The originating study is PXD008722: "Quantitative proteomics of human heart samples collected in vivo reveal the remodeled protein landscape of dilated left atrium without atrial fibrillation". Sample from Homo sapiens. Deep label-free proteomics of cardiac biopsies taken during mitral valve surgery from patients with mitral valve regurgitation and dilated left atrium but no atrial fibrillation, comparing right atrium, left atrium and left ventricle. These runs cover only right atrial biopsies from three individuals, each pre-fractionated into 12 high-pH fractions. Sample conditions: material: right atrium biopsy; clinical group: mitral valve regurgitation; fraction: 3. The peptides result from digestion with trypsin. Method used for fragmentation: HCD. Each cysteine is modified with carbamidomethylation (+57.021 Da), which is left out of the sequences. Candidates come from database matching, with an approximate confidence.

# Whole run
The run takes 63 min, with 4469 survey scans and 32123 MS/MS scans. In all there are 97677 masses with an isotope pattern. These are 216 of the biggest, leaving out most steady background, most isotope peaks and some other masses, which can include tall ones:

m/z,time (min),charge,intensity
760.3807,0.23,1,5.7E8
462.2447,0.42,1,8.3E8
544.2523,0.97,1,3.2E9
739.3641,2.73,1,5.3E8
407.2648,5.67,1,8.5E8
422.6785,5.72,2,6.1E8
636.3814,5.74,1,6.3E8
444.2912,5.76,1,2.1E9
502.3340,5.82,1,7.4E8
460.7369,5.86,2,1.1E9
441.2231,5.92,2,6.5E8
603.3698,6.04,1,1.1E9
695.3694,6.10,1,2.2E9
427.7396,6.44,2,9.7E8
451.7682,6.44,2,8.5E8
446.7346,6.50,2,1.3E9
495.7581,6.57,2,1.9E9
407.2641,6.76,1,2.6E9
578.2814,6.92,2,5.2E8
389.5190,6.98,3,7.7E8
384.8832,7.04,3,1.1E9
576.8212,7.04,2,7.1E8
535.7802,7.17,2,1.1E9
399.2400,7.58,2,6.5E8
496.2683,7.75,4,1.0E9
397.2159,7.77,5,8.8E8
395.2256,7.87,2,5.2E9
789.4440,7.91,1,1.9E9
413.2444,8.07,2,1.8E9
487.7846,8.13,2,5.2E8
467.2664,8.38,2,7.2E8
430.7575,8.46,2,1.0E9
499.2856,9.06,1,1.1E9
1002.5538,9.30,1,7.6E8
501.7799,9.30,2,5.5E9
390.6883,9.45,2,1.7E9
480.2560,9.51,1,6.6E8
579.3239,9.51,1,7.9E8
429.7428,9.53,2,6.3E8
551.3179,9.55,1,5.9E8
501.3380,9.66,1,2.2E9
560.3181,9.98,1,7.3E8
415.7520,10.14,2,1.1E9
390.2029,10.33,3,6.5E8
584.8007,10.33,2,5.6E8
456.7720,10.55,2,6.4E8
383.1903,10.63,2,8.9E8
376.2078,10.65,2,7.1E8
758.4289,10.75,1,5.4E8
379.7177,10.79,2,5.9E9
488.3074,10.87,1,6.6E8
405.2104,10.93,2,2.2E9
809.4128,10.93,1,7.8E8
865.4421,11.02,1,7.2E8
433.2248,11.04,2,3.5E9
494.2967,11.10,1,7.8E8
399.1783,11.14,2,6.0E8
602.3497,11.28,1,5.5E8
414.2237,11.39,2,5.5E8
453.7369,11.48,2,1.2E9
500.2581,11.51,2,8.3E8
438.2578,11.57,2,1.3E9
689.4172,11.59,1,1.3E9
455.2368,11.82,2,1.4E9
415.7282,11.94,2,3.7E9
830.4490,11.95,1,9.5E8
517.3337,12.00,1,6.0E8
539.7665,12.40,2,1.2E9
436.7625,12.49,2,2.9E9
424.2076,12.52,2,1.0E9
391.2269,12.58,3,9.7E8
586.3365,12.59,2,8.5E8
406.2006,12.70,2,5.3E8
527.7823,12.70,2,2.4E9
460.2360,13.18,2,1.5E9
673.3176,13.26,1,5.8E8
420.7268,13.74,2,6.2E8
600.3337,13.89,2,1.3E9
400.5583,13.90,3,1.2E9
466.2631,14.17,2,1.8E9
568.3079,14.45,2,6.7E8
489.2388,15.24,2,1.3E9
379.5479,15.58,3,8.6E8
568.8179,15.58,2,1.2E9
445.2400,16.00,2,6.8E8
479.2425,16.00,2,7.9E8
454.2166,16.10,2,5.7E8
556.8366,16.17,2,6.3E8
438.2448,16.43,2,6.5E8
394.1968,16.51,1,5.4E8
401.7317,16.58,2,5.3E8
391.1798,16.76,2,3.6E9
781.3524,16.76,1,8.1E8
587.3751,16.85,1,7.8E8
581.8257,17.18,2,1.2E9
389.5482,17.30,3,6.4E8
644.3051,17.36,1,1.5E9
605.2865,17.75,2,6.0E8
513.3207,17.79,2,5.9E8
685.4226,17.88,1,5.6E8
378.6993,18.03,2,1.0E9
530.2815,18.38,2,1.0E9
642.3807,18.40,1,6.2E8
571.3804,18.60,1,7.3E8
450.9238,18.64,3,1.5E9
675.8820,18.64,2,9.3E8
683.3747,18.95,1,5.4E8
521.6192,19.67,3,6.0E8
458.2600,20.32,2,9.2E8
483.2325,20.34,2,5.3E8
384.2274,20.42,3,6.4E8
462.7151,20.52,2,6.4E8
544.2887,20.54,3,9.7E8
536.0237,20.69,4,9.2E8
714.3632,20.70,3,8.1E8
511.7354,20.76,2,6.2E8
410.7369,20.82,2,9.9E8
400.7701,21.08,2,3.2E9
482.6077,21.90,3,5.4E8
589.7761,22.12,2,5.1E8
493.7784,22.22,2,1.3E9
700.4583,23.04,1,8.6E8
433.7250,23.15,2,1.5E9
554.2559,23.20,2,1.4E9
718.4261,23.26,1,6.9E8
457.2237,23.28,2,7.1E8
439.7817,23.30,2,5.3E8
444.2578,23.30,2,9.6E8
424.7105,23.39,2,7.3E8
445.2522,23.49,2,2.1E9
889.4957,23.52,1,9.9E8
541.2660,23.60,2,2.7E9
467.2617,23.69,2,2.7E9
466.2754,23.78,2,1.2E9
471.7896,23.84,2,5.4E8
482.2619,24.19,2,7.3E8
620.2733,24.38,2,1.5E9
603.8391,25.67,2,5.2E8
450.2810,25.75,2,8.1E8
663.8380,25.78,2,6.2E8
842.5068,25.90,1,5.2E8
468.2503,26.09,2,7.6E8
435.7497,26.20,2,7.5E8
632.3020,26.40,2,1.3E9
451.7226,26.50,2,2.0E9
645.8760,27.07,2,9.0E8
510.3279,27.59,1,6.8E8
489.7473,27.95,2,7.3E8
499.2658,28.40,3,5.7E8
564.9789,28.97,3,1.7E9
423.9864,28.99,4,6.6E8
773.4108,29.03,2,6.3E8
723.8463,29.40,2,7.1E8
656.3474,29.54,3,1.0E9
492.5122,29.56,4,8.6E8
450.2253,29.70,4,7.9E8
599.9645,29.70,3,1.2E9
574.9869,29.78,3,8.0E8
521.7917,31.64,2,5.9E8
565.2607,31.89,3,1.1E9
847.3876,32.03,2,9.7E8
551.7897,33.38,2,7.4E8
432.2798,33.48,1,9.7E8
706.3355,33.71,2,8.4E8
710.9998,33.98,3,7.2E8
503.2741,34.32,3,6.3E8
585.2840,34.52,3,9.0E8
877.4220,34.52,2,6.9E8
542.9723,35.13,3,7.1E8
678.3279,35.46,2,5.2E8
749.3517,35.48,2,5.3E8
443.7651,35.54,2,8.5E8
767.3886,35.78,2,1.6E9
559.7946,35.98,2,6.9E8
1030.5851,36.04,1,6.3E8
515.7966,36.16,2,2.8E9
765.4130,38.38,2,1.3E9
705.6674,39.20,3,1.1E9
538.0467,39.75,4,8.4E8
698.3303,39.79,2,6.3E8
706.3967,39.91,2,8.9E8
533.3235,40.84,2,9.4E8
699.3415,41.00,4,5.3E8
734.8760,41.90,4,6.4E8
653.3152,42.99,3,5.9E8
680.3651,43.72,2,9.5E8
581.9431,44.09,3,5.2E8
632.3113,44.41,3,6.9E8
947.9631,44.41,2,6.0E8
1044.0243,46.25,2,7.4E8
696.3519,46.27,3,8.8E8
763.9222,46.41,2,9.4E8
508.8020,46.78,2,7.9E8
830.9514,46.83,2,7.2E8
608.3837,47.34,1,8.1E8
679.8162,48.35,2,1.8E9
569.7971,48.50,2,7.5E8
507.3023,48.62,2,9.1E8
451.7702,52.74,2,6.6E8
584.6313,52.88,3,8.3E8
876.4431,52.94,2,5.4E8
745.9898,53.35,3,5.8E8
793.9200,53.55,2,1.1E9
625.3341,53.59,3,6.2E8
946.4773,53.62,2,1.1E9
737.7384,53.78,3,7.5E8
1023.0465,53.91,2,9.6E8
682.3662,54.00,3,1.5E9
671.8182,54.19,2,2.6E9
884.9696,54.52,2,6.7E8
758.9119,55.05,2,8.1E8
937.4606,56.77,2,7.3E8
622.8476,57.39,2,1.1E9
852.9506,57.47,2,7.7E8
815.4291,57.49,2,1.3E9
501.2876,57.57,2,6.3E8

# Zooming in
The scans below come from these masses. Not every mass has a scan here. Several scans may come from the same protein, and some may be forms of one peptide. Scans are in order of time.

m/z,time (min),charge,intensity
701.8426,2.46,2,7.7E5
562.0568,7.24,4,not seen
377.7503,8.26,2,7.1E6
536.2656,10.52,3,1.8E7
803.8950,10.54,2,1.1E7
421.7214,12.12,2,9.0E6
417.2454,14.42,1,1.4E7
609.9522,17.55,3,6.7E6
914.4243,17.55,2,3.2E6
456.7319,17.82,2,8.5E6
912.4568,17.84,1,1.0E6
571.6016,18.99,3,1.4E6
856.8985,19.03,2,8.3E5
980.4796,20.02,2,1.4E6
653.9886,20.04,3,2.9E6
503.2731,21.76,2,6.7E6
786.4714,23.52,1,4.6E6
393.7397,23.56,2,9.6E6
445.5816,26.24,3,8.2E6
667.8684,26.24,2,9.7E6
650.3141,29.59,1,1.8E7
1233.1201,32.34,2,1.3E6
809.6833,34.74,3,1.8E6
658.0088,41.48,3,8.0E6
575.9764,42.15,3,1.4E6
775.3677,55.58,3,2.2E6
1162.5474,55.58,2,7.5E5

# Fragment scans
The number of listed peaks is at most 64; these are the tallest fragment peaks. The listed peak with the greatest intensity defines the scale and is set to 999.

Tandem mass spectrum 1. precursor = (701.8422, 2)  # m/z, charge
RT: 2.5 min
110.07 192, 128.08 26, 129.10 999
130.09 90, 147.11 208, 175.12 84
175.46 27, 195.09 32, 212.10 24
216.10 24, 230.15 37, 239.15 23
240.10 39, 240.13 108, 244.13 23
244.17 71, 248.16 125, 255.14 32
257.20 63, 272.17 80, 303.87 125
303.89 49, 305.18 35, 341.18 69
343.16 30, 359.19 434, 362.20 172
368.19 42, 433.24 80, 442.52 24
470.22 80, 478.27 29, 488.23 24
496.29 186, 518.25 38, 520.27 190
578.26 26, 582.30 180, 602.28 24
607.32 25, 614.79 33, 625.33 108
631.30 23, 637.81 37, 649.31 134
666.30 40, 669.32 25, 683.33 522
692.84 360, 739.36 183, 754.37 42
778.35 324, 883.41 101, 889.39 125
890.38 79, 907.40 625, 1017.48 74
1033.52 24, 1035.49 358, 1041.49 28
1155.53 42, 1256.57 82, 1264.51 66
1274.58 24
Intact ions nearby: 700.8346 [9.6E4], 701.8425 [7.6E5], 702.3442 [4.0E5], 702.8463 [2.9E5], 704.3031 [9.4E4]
Possible identities:
1. (pyro)-QQKKEEESAGGTK (confident)
Source protein: NEDD8-conjugating enzyme Ubc12 (UBE2M, P61081)
Assignments: [(129.10, "y_1-H2O"), (907.40, "y_9"), (692.84, "prec-H2O²⁺"), (1035.49, "y_10"), (778.35, "y_8"), (147.11, "y_1"), (520.27, "y_6"), (496.29, "b_4"), (582.30, "y_11²⁺"), (362.20, "y_4"), (649.31, "y_7"), (248.16, "y_2"), (889.39, "y_9-H2O"), (625.33, "b_5"), (883.41, "b_7"), (130.09, "y_1-NH3"), (1256.57, "b_12"), (433.24, "y_5"), (890.38, "y_9-NH3"), (1017.48, "y_10-H2O"), (257.20, "internal-KK"), (754.37, "b_6"), (1155.53, "b_11"), (368.19, "b_3"), (240.10, "b_2"), (518.25, "y_10²⁺"), (230.15, "y_2-H2O"), (637.81, "y_12-NH3²⁺"), (305.18, "y_3"), (478.27, "b_4-H2O"), (1041.49, "b_9"), (578.26, "b_11²⁺"), (607.32, "b_5-H2O"), (216.10, "internal-SAG"), (212.10, "a_2"), (631.30, "y_7-H2O")]

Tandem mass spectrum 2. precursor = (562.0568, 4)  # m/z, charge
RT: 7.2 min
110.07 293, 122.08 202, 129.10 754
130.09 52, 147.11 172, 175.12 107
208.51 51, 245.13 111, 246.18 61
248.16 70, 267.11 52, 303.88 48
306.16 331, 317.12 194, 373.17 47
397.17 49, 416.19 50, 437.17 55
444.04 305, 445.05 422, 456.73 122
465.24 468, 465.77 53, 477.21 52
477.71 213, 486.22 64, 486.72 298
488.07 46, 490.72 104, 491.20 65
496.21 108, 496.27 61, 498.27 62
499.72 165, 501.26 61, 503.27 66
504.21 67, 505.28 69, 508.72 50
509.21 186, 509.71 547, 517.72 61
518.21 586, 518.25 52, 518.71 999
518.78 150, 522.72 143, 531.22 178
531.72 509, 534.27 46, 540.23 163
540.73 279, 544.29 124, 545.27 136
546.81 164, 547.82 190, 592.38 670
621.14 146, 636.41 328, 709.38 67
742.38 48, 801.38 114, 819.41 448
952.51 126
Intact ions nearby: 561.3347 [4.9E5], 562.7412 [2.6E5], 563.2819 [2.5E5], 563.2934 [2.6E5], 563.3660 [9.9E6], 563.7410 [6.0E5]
Possible identities: not identified

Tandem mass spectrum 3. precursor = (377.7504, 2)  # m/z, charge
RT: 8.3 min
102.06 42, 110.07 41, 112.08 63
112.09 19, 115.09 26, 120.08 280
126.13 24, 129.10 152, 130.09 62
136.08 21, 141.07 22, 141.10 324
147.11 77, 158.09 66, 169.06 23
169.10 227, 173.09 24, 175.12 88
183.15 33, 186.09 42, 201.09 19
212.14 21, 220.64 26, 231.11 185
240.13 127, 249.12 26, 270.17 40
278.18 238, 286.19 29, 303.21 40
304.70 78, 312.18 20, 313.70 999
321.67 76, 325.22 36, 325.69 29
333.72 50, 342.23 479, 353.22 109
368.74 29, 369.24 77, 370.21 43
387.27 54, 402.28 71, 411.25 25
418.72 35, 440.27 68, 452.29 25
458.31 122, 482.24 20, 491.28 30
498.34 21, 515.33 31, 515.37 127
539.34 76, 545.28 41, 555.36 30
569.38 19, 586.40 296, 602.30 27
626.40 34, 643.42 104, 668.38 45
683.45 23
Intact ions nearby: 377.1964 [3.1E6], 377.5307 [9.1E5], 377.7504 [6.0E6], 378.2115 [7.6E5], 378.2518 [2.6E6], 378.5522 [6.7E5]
Possible identities:
1. APAVIRK (probable)
Source protein: Ral guanine nucleotide dissociation stimulator (RALGDS, Q12967)
Assignments: [(342.23, "y_6²⁺"), (141.10, "a_2"), (586.40, "y_5"), (169.10, "b_2"), (129.10, "y_1-H2O"), (515.37, "y_4"), (240.13, "b_3"), (304.70, "b_6²⁺"), (147.11, "y_1"), (369.24, "prec-NH3²⁺"), (130.09, "y_1-NH3"), (333.72, "y_6-NH3²⁺"), (303.21, "y_2"), (286.19, "y_2-NH3"), (368.74, "prec-H2O²⁺"), (452.29, "b_5"), (683.45, "y_6"), (498.34, "y_4-NH3"), (212.14, "a_3"), (569.38, "y_5-NH3"), (112.09, "immonium R-NH3")]

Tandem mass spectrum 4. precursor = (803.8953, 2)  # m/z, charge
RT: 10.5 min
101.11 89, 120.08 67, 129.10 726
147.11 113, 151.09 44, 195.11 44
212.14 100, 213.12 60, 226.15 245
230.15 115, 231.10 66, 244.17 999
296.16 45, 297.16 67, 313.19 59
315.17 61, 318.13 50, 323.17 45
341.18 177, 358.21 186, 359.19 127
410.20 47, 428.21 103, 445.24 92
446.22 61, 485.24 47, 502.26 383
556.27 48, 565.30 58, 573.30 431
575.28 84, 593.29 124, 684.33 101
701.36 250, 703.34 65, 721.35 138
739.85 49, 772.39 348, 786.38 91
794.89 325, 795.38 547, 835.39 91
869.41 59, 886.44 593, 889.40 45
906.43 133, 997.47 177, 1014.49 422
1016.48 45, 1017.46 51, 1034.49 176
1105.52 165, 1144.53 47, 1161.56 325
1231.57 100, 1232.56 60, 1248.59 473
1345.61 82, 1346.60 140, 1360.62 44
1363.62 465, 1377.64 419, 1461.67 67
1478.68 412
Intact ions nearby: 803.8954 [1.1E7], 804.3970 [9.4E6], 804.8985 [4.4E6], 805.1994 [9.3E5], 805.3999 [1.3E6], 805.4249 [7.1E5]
Possible identities:
1. KTESFQNAQAGSNPK (confident)
Source protein: A-kinase anchor protein 1, mitochondrial (AKAP1, Q92667)
Assignments: [(244.17, "y_2"), (129.10, "y_1-H2O"), (886.44, "y_9"), (795.38, "prec-NH3²⁺"), (1248.59, "y_12"), (1363.62, "b_13"), (573.30, "y_6"), (1014.49, "y_10"), (1377.64, "y_13"), (1478.68, "y_14"), (502.26, "y_5"), (772.39, "y_8"), (794.89, "prec-H2O²⁺"), (1161.56, "y_11"), (701.36, "y_7"), (226.15, "y_2-H2O"), (358.21, "y_3"), (341.18, "b_3-H2O"), (997.47, "y_10-NH3"), (1034.49, "b_9"), (1105.52, "b_10"), (1346.60, "b_13-NH3"), (721.35, "b_6"), (906.43, "b_8"), (359.19, "b_3"), (593.29, "b_5"), (230.15, "b_2"), (147.11, "y_1"), (428.21, "b_4-H2O"), (684.33, "y_7-NH3"), (212.14, "b_2-H2O"), (1231.57, "b_12-H2O"), (445.24, "y_4"), (835.39, "b_7"), (101.11, "a_1"), (575.28, "b_5-H2O"), (1345.61, "b_13-H2O"), (120.08, "immonium F"), (1461.67, "y_14-NH3"), (231.10, "internal-TE"), (703.34, "b_6-H2O"), (446.22, "b_4"), (213.12, "b_2-NH3"), (1232.56, "b_12-NH3"), (869.41, "y_9-NH3"), (565.30, "a_5"), (1017.46, "b_9-NH3"), (318.13, "internal-TES"), (739.85, "y_14²⁺"), (556.27, "y_6-NH3"), (1144.53, "b_11-H2O"), (485.24, "y_5-NH3"), (889.40, "b_8-NH3"), (1016.48, "b_9-H2O"), (1360.62, "y_13-NH3")]

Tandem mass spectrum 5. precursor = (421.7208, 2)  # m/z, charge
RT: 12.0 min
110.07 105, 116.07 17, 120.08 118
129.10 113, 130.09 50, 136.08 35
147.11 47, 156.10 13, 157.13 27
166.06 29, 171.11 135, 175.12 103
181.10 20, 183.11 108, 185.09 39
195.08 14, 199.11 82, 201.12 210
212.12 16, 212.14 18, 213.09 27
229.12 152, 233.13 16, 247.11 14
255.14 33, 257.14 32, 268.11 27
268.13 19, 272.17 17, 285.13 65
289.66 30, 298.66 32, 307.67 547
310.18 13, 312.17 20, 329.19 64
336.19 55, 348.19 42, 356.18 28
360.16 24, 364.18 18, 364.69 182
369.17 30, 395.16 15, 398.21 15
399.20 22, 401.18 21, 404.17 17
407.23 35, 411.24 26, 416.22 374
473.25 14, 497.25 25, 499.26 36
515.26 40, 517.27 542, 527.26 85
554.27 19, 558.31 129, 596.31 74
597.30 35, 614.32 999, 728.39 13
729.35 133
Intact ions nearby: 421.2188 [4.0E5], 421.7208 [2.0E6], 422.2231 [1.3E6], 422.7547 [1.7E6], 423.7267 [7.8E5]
Possible identities:
1. IDPTSGPR (confident)
Source protein: LIM domain only protein 7 (LMO7, Q8WWI1)
Assignments: [(614.32, "y_6"), (307.67, "y_6²⁺"), (517.27, "y_5"), (416.22, "y_4"), (201.12, "a_2"), (229.12, "b_2"), (171.11, "internal-PT-CO"), (729.35, "y_7"), (175.12, "y_1"), (199.11, "internal-PT"), (596.31, "y_6-H2O"), (329.19, "y_3"), (185.09, "internal-DP-CO"), (499.26, "y_5-H2O"), (597.30, "y_6-NH3"), (255.14, "y_2-NH3"), (298.66, "y_6-H2O²⁺"), (356.18, "y_7-H2O²⁺"), (213.09, "internal-DP"), (399.20, "y_4-NH3"), (181.10, "internal-PT-H2O"), (312.17, "y_3-NH3"), (272.17, "y_2"), (398.21, "y_4-H2O")]

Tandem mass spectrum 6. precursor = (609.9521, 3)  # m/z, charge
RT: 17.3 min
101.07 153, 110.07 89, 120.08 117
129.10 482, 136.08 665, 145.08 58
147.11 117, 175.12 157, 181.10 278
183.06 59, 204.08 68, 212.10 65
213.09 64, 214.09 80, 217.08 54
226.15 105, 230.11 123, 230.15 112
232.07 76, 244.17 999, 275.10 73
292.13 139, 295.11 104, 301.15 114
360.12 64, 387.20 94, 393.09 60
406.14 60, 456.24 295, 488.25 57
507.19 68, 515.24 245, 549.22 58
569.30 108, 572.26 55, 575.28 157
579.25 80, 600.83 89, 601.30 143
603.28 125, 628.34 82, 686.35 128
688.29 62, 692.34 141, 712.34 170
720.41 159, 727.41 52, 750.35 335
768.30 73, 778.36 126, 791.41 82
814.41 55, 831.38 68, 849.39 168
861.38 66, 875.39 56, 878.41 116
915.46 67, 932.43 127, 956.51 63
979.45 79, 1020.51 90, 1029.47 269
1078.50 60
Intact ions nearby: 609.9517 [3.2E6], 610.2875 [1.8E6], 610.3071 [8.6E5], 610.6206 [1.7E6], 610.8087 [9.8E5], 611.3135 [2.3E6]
Possible identities:
1. TKSESTSGATQFM(ox)PDPK (confident)
Source protein: MICOS complex subunit MIC27 (APOOL, Q6UXV4)
Assignments: [(244.17, "y_2"), (129.10, "y_1-H2O"), (750.35, "y_6"), (456.24, "y_4"), (515.24, "b_5-H2O"), (849.39, "b_9"), (101.07, "immonium Q"), (686.35, "y_6-CH4SO"), (932.43, "b_10-H2O"), (778.36, "b_8"), (603.28, "y_5"), (230.11, "internal-GAT"), (120.08, "immonium F"), (147.11, "y_1"), (878.41, "y_7"), (301.15, "internal-ATQ"), (230.15, "b_2"), (226.15, "y_2-H2O"), (979.45, "y_8"), (507.19, "internal-FM(ox)PD"), (831.38, "b_9-H2O"), (915.46, "y_8-CH4SO"), (861.38, "y_7-NH3"), (212.10, "internal-GAT-H2O"), (360.12, "internal-M(ox)PD"), (1078.50, "b_11"), (814.41, "y_7-CH4SO")]

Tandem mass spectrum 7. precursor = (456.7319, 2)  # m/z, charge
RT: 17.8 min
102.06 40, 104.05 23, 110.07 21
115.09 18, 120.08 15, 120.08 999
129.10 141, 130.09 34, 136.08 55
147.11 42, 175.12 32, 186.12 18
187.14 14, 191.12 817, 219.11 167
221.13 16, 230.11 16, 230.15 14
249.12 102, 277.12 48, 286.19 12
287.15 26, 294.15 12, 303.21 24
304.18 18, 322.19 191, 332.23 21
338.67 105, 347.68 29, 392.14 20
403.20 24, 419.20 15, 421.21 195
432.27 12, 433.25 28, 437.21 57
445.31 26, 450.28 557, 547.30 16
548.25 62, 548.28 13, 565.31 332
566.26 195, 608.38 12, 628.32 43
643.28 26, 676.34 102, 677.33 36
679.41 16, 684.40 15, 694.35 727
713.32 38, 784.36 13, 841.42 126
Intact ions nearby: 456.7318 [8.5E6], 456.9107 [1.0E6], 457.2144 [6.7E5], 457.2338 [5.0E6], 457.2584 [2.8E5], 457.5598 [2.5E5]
Possible identities:
1. AFEDFRK (confident)
Source protein: LIM domain only protein 7 (LMO7, Q8WWI1)
Assignments: [(120.08, "immonium F"), (191.12, "a_2"), (694.35, "y_5"), (450.28, "y_3"), (565.31, "y_4"), (421.21, "y_6²⁺"), (219.11, "b_2"), (129.10, "y_1-H2O"), (841.42, "y_6"), (338.67, "y_5-H2O²⁺"), (676.34, "y_5-H2O"), (249.12, "internal-FE-CO"), (548.25, "internal-EDFR"), (277.12, "internal-FE"), (147.11, "y_1"), (102.06, "immonium E"), (677.33, "y_5-NH3"), (130.09, "y_1-NH3"), (347.68, "y_5²⁺"), (433.25, "y_3-NH3"), (303.21, "y_2"), (392.14, "internal-FED"), (304.18, "internal-FR"), (547.30, "y_4-H2O"), (419.20, "internal-DFR"), (548.28, "y_4-NH3"), (286.19, "y_2-NH3"), (432.27, "y_3-H2O")]
Another precursor seems to contribute: MKETAEAYLGKK, charge 3, m/z 456.91; its peaks: y_3 332.23, y_4 445.31, y_5 608.38, y_6 679.41

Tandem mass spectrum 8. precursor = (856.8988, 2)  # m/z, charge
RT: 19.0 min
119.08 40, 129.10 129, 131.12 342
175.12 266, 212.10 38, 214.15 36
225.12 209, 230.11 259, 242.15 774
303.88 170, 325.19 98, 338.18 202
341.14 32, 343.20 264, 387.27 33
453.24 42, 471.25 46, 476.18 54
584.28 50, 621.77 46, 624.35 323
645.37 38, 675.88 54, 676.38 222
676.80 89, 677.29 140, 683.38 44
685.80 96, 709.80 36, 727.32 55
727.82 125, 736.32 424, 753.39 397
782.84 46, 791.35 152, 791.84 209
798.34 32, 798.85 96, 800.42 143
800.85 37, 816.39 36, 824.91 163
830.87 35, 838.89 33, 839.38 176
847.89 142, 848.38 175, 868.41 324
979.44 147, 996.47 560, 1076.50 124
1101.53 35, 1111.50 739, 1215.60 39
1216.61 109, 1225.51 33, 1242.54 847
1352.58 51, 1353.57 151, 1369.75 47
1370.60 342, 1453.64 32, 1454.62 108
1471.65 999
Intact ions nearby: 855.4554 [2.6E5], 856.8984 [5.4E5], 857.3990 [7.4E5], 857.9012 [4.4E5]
Possible identities:
1. LQTQMDQDEGTKYR (confident)
Source protein: Conserved oligomeric Golgi complex subunit 3 (COG3, Q96JB2)
Assignments: [(1471.65, "y_12"), (1242.54, "y_10"), (242.15, "b_2"), (1111.50, "y_9"), (996.47, "y_8"), (736.32, "y_12²⁺"), (753.39, "y_6"), (1370.60, "y_11"), (868.41, "y_7"), (624.35, "y_5"), (175.12, "y_1"), (343.20, "b_3"), (230.11, "internal-QT"), (791.84, "y_13-NH3²⁺"), (225.12, "b_2-NH3"), (338.18, "y_2"), (848.38, "prec-NH3²⁺"), (791.35, "y_13-H2O²⁺"), (1353.57, "y_11-NH3"), (979.44, "y_8-NH3"), (847.89, "prec-H2O²⁺"), (677.29, "y_11-NH3²⁺"), (727.82, "y_12-NH3²⁺"), (1454.62, "y_12-NH3"), (325.19, "b_3-H2O"), (685.80, "y_11²⁺"), (676.80, "y_11-H2O²⁺"), (727.32, "y_12-H2O²⁺"), (476.18, "internal-TQMD"), (1352.58, "y_11-H2O"), (584.28, "b_5-H2O"), (471.25, "b_4"), (621.77, "y_10²⁺"), (453.24, "b_4-H2O"), (212.10, "internal-QT-H2O"), (214.15, "a_2"), (1225.51, "y_10-NH3"), (1453.64, "y_12-H2O")]

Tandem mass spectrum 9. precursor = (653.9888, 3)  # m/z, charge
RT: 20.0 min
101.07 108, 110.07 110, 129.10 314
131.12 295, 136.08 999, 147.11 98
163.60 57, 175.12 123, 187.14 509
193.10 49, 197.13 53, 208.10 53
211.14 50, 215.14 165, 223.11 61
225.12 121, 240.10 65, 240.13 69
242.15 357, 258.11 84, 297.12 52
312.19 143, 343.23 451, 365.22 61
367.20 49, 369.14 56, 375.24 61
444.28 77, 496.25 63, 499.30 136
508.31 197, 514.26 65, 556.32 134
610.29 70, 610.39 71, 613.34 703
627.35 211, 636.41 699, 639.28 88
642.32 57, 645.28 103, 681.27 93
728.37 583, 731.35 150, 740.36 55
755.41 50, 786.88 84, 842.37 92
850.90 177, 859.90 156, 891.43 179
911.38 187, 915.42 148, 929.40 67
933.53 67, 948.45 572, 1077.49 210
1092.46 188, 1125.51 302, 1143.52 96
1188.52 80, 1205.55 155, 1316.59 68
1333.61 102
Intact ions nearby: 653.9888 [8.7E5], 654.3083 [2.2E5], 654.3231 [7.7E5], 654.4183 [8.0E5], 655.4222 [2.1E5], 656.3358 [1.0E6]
Possible identities:
1. LQEQKQQEGYDGGPNLR (confident)
Source protein: Leiomodin-2 (LMOD2, Q6P5Q4)
Assignments: [(136.08, "immonium Y"), (613.34, "y_6"), (728.37, "y_7"), (948.45, "y_9"), (242.15, "b_2"), (627.35, "b_5"), (1077.49, "y_10"), (891.43, "y_8"), (850.90, "y_15-H2O²⁺"), (859.90, "y_15²⁺"), (1205.55, "y_11"), (731.35, "y_13²⁺"), (915.42, "y_16-NH3²⁺"), (499.30, "y_4"), (556.32, "y_5"), (175.12, "y_1"), (225.12, "b_2-NH3"), (101.07, "immonium Q"), (1333.61, "y_12"), (258.11, "internal-QE"), (786.88, "y_14-NH3²⁺"), (1188.52, "y_11-NH3"), (1316.59, "y_12-NH3"), (514.26, "internal-QEQK"), (240.10, "internal-QE-H2O"), (755.41, "b_6")]

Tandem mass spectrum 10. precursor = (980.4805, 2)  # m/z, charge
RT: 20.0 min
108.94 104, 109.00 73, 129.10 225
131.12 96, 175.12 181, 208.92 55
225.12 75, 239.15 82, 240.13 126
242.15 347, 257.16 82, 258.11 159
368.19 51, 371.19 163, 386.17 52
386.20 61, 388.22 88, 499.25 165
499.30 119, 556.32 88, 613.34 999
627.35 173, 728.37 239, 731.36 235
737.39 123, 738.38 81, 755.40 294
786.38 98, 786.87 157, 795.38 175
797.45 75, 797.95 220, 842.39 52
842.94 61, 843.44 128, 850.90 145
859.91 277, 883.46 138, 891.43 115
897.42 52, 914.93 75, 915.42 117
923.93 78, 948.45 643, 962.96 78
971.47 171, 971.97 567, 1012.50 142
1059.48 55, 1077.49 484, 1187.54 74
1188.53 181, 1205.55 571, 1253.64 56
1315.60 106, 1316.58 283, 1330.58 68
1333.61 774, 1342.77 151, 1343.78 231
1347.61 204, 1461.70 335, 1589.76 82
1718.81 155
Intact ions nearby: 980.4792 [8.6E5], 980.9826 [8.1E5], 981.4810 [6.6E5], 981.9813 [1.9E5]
The same neutral mass as scan 9, in a different charge state and at about the same time. Recurring here: scan 9's y_7, y_8, y_9, y_10, y_11, y_12, y_13²⁺ and y_15²⁺.
Possible identities:
1. LQEQKQQEGYDGGPNLR (confident)
Source protein: Leiomodin-2 (LMOD2, Q6P5Q4)
Assignments: [(613.34, "y_6"), (1333.61, "y_12"), (948.45, "y_9"), (1205.55, "y_11"), (971.97, "prec-NH3²⁺"), (1077.49, "y_10"), (242.15, "b_2"), (1461.70, "y_13"), (755.40, "b_6"), (1316.58, "y_12-NH3"), (859.91, "y_15²⁺"), (728.37, "y_7"), (731.36, "y_13²⁺"), (1347.61, "b_11"), (175.12, "y_1"), (1188.53, "y_11-NH3"), (795.38, "y_14²⁺"), (627.35, "b_5"), (971.47, "prec-H2O²⁺"), (499.25, "b_4"), (371.19, "b_3"), (258.11, "internal-QE"), (786.87, "y_14-NH3²⁺"), (1718.81, "y_15"), (850.90, "y_15-H2O²⁺"), (1012.50, "b_8"), (883.46, "b_7"), (737.39, "b_6-H2O"), (499.30, "y_4"), (915.42, "y_16-NH3²⁺"), (891.43, "y_8"), (1315.60, "y_12-H2O"), (786.38, "y_14-H2O²⁺"), (556.32, "y_5"), (1589.76, "y_14"), (257.16, "internal-QK"), (738.38, "b_6-NH3"), (923.93, "y_16²⁺"), (225.12, "b_2-NH3"), (914.93, "y_16-H2O²⁺"), (1187.54, "y_11-H2O"), (1330.58, "b_11-NH3"), (386.20, "internal-EQK"), (1059.48, "y_10-H2O"), (386.17, "internal-QEQ"), (368.19, "internal-EQK-H2O")]

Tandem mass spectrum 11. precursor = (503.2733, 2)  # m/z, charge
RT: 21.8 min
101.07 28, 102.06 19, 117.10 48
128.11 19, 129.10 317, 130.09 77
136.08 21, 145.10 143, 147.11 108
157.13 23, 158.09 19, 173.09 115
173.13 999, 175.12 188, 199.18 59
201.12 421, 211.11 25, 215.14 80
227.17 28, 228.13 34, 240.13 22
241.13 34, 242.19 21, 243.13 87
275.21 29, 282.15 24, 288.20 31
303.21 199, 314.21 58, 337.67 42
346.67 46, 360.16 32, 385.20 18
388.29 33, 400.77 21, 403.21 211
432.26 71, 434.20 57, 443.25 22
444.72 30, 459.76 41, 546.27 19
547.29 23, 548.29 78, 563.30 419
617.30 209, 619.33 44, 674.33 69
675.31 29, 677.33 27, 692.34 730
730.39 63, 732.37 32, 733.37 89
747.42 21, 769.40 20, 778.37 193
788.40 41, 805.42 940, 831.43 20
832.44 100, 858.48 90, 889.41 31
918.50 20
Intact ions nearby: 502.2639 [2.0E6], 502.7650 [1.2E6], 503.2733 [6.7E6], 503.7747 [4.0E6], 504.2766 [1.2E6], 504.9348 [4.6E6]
Possible identities:
1. SLLEMEKR (confident)
Source protein: Protein phosphatase 1 regulatory subunit 12A (PPP1R12A, O14974)
Assignments: [(173.13, "a_2"), (805.42, "y_6"), (692.34, "y_5"), (201.12, "b_2"), (563.30, "y_4"), (403.21, "y_6²⁺"), (303.21, "y_2"), (175.12, "y_1"), (243.13, "internal-LE"), (215.14, "internal-LE-CO"), (432.26, "y_3"), (674.33, "y_5-H2O"), (199.18, "internal-LL-CO"), (314.21, "b_3"), (346.67, "y_5²⁺"), (337.67, "y_5-H2O²⁺"), (459.76, "y_7²⁺"), (788.40, "y_6-NH3"), (675.31, "y_5-NH3"), (227.17, "internal-LL"), (282.15, "y_4²⁺"), (443.25, "b_4"), (831.43, "b_7"), (918.50, "y_7"), (158.09, "y_1-NH3"), (102.06, "immonium E"), (546.27, "y_4-NH3")]

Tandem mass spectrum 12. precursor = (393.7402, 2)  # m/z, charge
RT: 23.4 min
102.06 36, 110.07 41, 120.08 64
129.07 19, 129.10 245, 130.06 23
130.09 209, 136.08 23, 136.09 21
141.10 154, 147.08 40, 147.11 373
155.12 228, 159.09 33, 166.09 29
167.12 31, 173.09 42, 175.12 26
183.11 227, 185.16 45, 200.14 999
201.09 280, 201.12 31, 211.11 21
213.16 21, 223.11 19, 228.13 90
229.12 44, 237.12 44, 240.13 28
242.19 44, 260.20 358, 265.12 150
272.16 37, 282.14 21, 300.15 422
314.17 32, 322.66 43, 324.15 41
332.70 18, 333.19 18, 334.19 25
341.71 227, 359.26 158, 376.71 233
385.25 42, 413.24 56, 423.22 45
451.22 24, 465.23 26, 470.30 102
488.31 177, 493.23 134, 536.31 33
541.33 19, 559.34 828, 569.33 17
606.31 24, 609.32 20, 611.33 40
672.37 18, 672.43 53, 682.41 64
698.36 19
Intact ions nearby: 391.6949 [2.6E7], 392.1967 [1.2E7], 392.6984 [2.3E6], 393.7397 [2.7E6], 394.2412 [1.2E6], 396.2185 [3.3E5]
Possible identities:
1. NIAEVIK (confident)
Source protein: Leiomodin-2 (LMOD2, Q6P5Q4)
Assignments: [(200.14, "a_2"), (559.34, "y_5"), (300.15, "internal-AEV"), (147.11, "y_1"), (260.20, "y_2"), (201.09, "internal-AE"), (129.10, "y_1-H2O"), (130.09, "y_1-NH3"), (488.31, "y_4"), (359.26, "y_3"), (470.30, "y_4-H2O"), (228.13, "b_2"), (413.24, "internal-IAEV"), (672.43, "y_6"), (185.16, "internal-VI-CO"), (229.12, "internal-EV"), (242.19, "y_2-H2O"), (173.09, "internal-AE-CO"), (102.06, "immonium E"), (314.17, "internal-IAE"), (201.12, "internal-EV-CO"), (282.14, "b_3-NH3"), (213.16, "internal-VI"), (211.11, "b_2-NH3"), (541.33, "y_5-H2O")]

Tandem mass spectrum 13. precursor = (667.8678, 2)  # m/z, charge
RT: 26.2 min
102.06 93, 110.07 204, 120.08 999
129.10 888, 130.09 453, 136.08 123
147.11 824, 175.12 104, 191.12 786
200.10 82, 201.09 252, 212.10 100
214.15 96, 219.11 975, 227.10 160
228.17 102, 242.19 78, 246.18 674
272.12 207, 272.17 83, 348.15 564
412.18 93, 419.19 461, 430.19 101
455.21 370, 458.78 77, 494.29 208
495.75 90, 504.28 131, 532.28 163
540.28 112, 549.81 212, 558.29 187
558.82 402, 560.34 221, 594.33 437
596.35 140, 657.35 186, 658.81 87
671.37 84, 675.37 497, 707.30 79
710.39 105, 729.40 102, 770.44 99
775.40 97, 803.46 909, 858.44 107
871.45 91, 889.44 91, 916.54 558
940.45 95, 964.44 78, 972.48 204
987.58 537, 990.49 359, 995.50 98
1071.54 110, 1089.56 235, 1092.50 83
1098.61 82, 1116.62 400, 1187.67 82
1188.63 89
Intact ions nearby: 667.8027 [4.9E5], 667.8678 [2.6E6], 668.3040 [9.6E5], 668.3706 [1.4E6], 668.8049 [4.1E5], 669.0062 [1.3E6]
Possible identities:
1. FAEALKDNTVVK (confident)
Source protein: Leiomodin-2 (LMOD2, Q6P5Q4)
Assignments: [(120.08, "immonium F"), (219.11, "b_2"), (803.46, "y_7"), (129.10, "y_1-H2O"), (147.11, "y_1"), (191.12, "a_2"), (246.18, "y_2"), (348.15, "b_3"), (916.54, "y_8"), (987.58, "y_9"), (675.37, "y_6"), (419.19, "b_4"), (130.09, "y_1-NH3"), (594.33, "y_11²⁺"), (558.82, "y_10²⁺"), (1116.62, "y_10"), (990.49, "b_9"), (201.09, "internal-AE"), (1089.56, "b_10"), (560.34, "y_5"), (549.81, "y_10-H2O²⁺"), (494.29, "y_9²⁺"), (272.12, "internal-AEA"), (972.48, "b_9-H2O"), (657.35, "y_6-H2O"), (532.28, "b_5"), (504.28, "a_5"), (1071.54, "b_10-H2O"), (228.17, "y_2-H2O"), (430.19, "internal-DNTV"), (775.40, "b_7"), (102.06, "immonium E"), (889.44, "b_8"), (495.75, "b_9²⁺"), (1188.63, "b_11"), (1187.67, "y_11"), (1098.61, "y_10-H2O"), (242.19, "internal-LK"), (458.78, "y_8²⁺")]

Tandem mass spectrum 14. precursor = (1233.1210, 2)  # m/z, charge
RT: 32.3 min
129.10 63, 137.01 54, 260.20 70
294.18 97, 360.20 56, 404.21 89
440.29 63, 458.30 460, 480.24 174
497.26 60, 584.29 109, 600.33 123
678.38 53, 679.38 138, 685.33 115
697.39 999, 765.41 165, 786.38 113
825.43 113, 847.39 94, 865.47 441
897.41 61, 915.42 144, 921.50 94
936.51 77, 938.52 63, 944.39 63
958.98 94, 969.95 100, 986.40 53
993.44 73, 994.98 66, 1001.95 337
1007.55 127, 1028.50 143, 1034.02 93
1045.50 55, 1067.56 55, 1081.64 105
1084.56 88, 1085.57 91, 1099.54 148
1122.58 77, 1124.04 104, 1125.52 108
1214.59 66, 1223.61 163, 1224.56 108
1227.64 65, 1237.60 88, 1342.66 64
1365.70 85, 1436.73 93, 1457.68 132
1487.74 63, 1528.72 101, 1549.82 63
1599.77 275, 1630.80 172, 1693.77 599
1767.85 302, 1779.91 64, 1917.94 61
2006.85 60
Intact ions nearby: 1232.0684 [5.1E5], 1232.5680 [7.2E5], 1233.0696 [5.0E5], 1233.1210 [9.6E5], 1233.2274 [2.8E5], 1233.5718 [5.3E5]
Possible identities:
1. FIESAHTELAKDDAAPAPPVADAK with an M+1 precursor (confident)
Source protein: A-kinase anchor protein 1, mitochondrial (AKAP1, Q92667)
Assignments: [(697.39, "y_7"), (865.47, "y_9"), (1767.85, "b_17"), (1599.77, "b_15"), (480.24, "internal-PPVAD"), (1223.61, "prec-H2O²⁺"), (1099.54, "b_10"), (915.42, "b_8"), (1028.50, "b_9"), (679.38, "y_7-H2O"), (1457.68, "b_13"), (1007.55, "y_11"), (600.33, "y_6"), (685.33, "b_6"), (786.38, "b_7"), (1124.04, "b_22²⁺"), (1528.72, "b_14"), (294.18, "internal-PPV"), (958.98, "y_19²⁺"), (1436.73, "y_15"), (404.21, "y_4"), (1237.60, "y_13"), (1365.70, "y_14"), (1122.58, "y_12"), (936.51, "y_10"), (1227.64, "b_11"), (1342.66, "b_12"), (1779.91, "y_18"), (129.10, "y_1-H2O"), (1549.82, "y_16"), (897.41, "b_8-H2O")]

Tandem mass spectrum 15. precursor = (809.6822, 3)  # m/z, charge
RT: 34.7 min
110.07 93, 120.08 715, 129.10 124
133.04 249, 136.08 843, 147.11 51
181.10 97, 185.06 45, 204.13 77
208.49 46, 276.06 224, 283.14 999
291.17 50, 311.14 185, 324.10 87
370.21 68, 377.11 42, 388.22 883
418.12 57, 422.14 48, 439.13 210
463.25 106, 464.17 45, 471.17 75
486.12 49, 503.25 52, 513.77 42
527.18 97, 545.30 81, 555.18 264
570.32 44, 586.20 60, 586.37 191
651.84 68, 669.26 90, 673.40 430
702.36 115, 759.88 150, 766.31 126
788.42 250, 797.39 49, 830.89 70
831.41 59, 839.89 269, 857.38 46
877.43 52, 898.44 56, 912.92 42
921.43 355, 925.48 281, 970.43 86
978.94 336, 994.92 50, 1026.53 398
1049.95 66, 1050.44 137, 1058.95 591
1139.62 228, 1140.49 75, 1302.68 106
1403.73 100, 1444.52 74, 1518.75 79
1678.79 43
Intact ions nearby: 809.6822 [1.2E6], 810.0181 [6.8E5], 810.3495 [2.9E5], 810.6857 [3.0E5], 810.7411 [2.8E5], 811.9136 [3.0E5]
Possible identities:
1. FYCDYCDTYLTHDSPSVRK (confident)
Source protein: U1 small nuclear ribonucleoprotein C (SNRPC, P09234)
Assignments: [(283.14, "a_2"), (136.08, "immonium Y"), (120.08, "immonium F"), (1058.95, "y_17²⁺"), (673.40, "y_6"), (1026.53, "y_9"), (921.43, "y_15²⁺"), (978.94, "y_16²⁺"), (925.48, "y_8"), (839.89, "y_14²⁺"), (788.42, "y_7"), (133.04, "immonium C(cam)"), (1139.62, "y_10"), (276.06, "internal-CD"), (439.13, "internal-YCD"), (586.37, "y_5"), (311.14, "b_2"), (759.88, "y_13²⁺"), (1050.44, "y_17-NH3²⁺"), (129.10, "y_1-H2O"), (702.36, "y_12²⁺"), (463.25, "y_8²⁺"), (1302.68, "y_11"), (1403.73, "y_12"), (110.07, "immonium H"), (324.10, "internal-YC"), (970.43, "y_16-NH3²⁺"), (1518.75, "y_13"), (1140.49, "y_18²⁺"), (471.17, "b_3"), (830.89, "y_14-H2O²⁺"), (651.84, "y_11²⁺"), (1049.95, "y_17-H2O²⁺"), (586.20, "b_4"), (147.11, "y_1"), (570.32, "y_10²⁺"), (1678.79, "y_14"), (912.92, "y_15-NH3²⁺"), (513.77, "y_9²⁺"), (377.11, "internal-CDT")]

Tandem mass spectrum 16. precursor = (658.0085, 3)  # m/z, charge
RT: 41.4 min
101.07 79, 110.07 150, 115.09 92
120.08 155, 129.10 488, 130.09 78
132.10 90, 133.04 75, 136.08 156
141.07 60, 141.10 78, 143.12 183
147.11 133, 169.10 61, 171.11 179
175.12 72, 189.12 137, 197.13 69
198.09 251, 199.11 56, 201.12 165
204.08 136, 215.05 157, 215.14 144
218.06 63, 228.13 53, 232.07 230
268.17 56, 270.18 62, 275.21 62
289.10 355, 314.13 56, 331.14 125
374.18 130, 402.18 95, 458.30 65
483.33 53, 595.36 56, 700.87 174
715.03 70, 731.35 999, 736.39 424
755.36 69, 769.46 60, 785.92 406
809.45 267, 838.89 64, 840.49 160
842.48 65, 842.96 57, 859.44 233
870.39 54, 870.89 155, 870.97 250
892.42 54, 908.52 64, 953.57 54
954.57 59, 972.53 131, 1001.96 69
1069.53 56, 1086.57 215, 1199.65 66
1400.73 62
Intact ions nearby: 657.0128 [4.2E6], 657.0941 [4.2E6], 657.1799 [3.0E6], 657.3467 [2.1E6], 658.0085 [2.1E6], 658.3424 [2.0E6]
Possible identities:
1. ACGLVASNLNLKPGECLR (confident)
Source protein: Galectin-1 (LGALS1, P09382)
Assignments: [(731.35, "y_6"), (736.39, "y_13²⁺"), (785.92, "y_14²⁺"), (289.10, "b_3"), (870.97, "y_16²⁺"), (859.44, "y_7"), (232.07, "b_2"), (1086.57, "y_9"), (143.12, "internal-GL-CO"), (171.11, "internal-GL"), (700.87, "y_12²⁺"), (204.08, "a_2"), (972.53, "y_8"), (374.18, "a_4"), (331.14, "internal-CGL"), (402.18, "b_4"), (133.04, "immonium C(cam)"), (175.12, "y_1"), (1199.65, "y_10"), (218.06, "internal-CG"), (270.18, "internal-GLV"), (1400.73, "y_12"), (228.13, "internal-NL")]

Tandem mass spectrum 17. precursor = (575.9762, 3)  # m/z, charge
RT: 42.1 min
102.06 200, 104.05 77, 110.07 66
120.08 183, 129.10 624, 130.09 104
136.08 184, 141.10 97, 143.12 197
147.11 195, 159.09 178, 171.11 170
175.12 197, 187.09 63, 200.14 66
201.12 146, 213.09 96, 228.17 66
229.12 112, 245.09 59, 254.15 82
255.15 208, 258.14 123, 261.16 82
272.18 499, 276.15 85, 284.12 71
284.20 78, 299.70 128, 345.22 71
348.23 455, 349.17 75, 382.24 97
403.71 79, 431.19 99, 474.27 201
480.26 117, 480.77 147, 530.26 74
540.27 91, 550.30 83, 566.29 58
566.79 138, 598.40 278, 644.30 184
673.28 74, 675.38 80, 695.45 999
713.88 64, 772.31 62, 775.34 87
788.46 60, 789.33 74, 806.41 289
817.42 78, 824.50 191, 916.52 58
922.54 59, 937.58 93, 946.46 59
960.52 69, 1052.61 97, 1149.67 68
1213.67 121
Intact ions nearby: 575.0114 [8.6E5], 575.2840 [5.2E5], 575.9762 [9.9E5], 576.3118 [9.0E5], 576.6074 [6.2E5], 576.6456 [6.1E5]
Possible identities:
1. WIGSETDLEPPVVKR (confident)
Source protein: Protein phosphatase 1 regulatory subunit 12A (PPP1R12A, O14974)
Assignments: [(695.45, "y_6"), (272.18, "a_2"), (348.23, "y_6²⁺"), (598.40, "y_5"), (102.06, "immonium E"), (175.12, "y_1"), (824.50, "y_7"), (159.09, "immonium W"), (299.70, "y_5²⁺"), (258.14, "internal-IGS"), (1052.61, "y_9"), (937.58, "y_8"), (789.33, "b_7"), (713.88, "y_13²⁺")]

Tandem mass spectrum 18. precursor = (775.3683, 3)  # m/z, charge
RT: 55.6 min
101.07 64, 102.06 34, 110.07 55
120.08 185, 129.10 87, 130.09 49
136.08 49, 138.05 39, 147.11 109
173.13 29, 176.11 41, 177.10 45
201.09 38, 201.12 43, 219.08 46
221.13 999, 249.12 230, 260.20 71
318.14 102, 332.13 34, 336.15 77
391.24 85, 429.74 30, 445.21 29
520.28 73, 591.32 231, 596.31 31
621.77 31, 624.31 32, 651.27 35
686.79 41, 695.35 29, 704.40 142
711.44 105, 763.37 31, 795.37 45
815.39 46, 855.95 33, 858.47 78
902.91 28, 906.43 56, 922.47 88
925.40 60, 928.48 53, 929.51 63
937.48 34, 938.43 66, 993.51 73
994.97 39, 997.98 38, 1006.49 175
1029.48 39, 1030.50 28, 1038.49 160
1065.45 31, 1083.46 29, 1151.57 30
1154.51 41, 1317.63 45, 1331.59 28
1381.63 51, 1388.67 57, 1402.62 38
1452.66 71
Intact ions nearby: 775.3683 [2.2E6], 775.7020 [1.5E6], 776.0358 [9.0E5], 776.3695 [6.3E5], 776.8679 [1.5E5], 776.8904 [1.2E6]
Possible identities:
1. TFSLANTHADDSAAM(ox)AIAEMLK (confident)
Source protein: Leiomodin-2 (LMOD2, Q6P5Q4)
Assignments: [(221.13, "a_2"), (591.32, "y_5"), (249.12, "b_2"), (120.08, "immonium F"), (1006.49, "y_20-CH4SO²⁺"), (1038.49, "y_20²⁺"), (704.40, "y_6"), (147.11, "y_1"), (318.14, "b_3-H2O"), (922.47, "y_8"), (129.10, "y_1-H2O"), (391.24, "y_3"), (858.47, "y_8-CH4SO"), (336.15, "b_3"), (993.51, "y_9"), (520.28, "b_5"), (1452.66, "y_14"), (260.20, "y_2"), (938.43, "y_18²⁺"), (929.51, "y_9-CH4SO"), (1388.67, "y_14-CH4SO"), (906.43, "y_18-CH4SO²⁺"), (110.07, "immonium H"), (1381.63, "y_13"), (130.09, "y_1-NH3"), (219.08, "internal-AM(ox)"), (1317.63, "y_13-CH4SO"), (795.37, "y_15²⁺"), (201.12, "internal-SL"), (994.97, "y_19²⁺"), (1029.48, "y_20-H2O²⁺"), (1402.62, "b_14"), (201.09, "internal-AE"), (102.06, "immonium E"), (332.13, "internal-AEM"), (763.37, "y_15-CH4SO²⁺"), (621.77, "b_12-H2O²⁺"), (1151.57, "y_11"), (173.13, "internal-SL-CO"), (445.21, "internal-IAEM"), (1331.59, "b_13"), (902.91, "b_18²⁺")]

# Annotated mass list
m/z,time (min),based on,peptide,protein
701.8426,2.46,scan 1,(pyro)-QQKKEEESAGGTK,UBE2M
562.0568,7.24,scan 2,unassigned,-
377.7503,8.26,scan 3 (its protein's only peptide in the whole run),APAVIRK,RALGDS (rests on one peptide)
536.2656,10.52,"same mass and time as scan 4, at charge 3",KTESFQNAQAGSNPK,AKAP1
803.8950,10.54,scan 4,KTESFQNAQAGSNPK,AKAP1
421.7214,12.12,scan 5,IDPTSGPR,LMO7
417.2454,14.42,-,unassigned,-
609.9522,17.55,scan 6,TKSESTSGATQFM(ox)PDPK,APOOL
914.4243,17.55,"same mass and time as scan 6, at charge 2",TKSESTSGATQFM(ox)PDPK,APOOL
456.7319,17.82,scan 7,AFEDFRK,LMO7
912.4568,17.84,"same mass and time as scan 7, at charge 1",AFEDFRK,LMO7
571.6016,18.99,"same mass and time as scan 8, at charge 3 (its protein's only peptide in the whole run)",LQTQMDQDEGTKYR,COG3 (rests on one peptide)
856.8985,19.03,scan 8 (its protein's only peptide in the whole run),LQTQMDQDEGTKYR,COG3 (rests on one peptide)
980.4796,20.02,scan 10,LQEQKQQEGYDGGPNLR,LMOD2
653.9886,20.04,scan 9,LQEQKQQEGYDGGPNLR,LMOD2
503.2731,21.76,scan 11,SLLEMEKR,PPP1R12A
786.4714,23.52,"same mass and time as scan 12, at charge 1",NIAEVIK,LMOD2
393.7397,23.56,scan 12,NIAEVIK,LMOD2
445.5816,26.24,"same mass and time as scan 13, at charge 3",FAEALKDNTVVK,LMOD2
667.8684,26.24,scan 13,FAEALKDNTVVK,LMOD2
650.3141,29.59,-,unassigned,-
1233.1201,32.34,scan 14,FIESAHTELAKDDAAPAPPVADAK with an M+1 precursor,AKAP1
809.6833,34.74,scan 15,FYCDYCDTYLTHDSPSVRK,SNRPC
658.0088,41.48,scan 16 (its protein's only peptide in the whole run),ACGLVASNLNLKPGECLR,LGALS1 (rests on one peptide)
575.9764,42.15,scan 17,WIGSETDLEPPVVKR,PPP1R12A
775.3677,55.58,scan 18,TFSLANTHADDSAAM(ox)AIAEMLK,LMOD2
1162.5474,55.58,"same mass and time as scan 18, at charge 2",TFSLANTHADDSAAM(ox)AIAEMLK,LMOD2

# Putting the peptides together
- Scans 4 and 14: 2 peptides of A-kinase anchor protein 1, mitochondrial (AKAP1, Q92667). These scans cover residues 271-294 and 589-603 of its 903 residues.
- Scans 5 and 7: 2 peptides of LIM domain only protein 7 (LMO7, Q8WWI1). These scans cover residues 475-482 and 532-538 of its 1683 residues.
- Scans 9, 10, 12, 13 and 18: 4 peptides of Leiomodin-2 (LMOD2, Q6P5Q4). These scans cover residues 232-265, 360-376 and 458-464 of its 547 residues.
- Scans 11 and 17: 2 peptides of Protein phosphatase 1 regulatory subunit 12A (PPP1R12A, O14974). These scans cover residues 17-31 and 978-985 of its 1030 residues.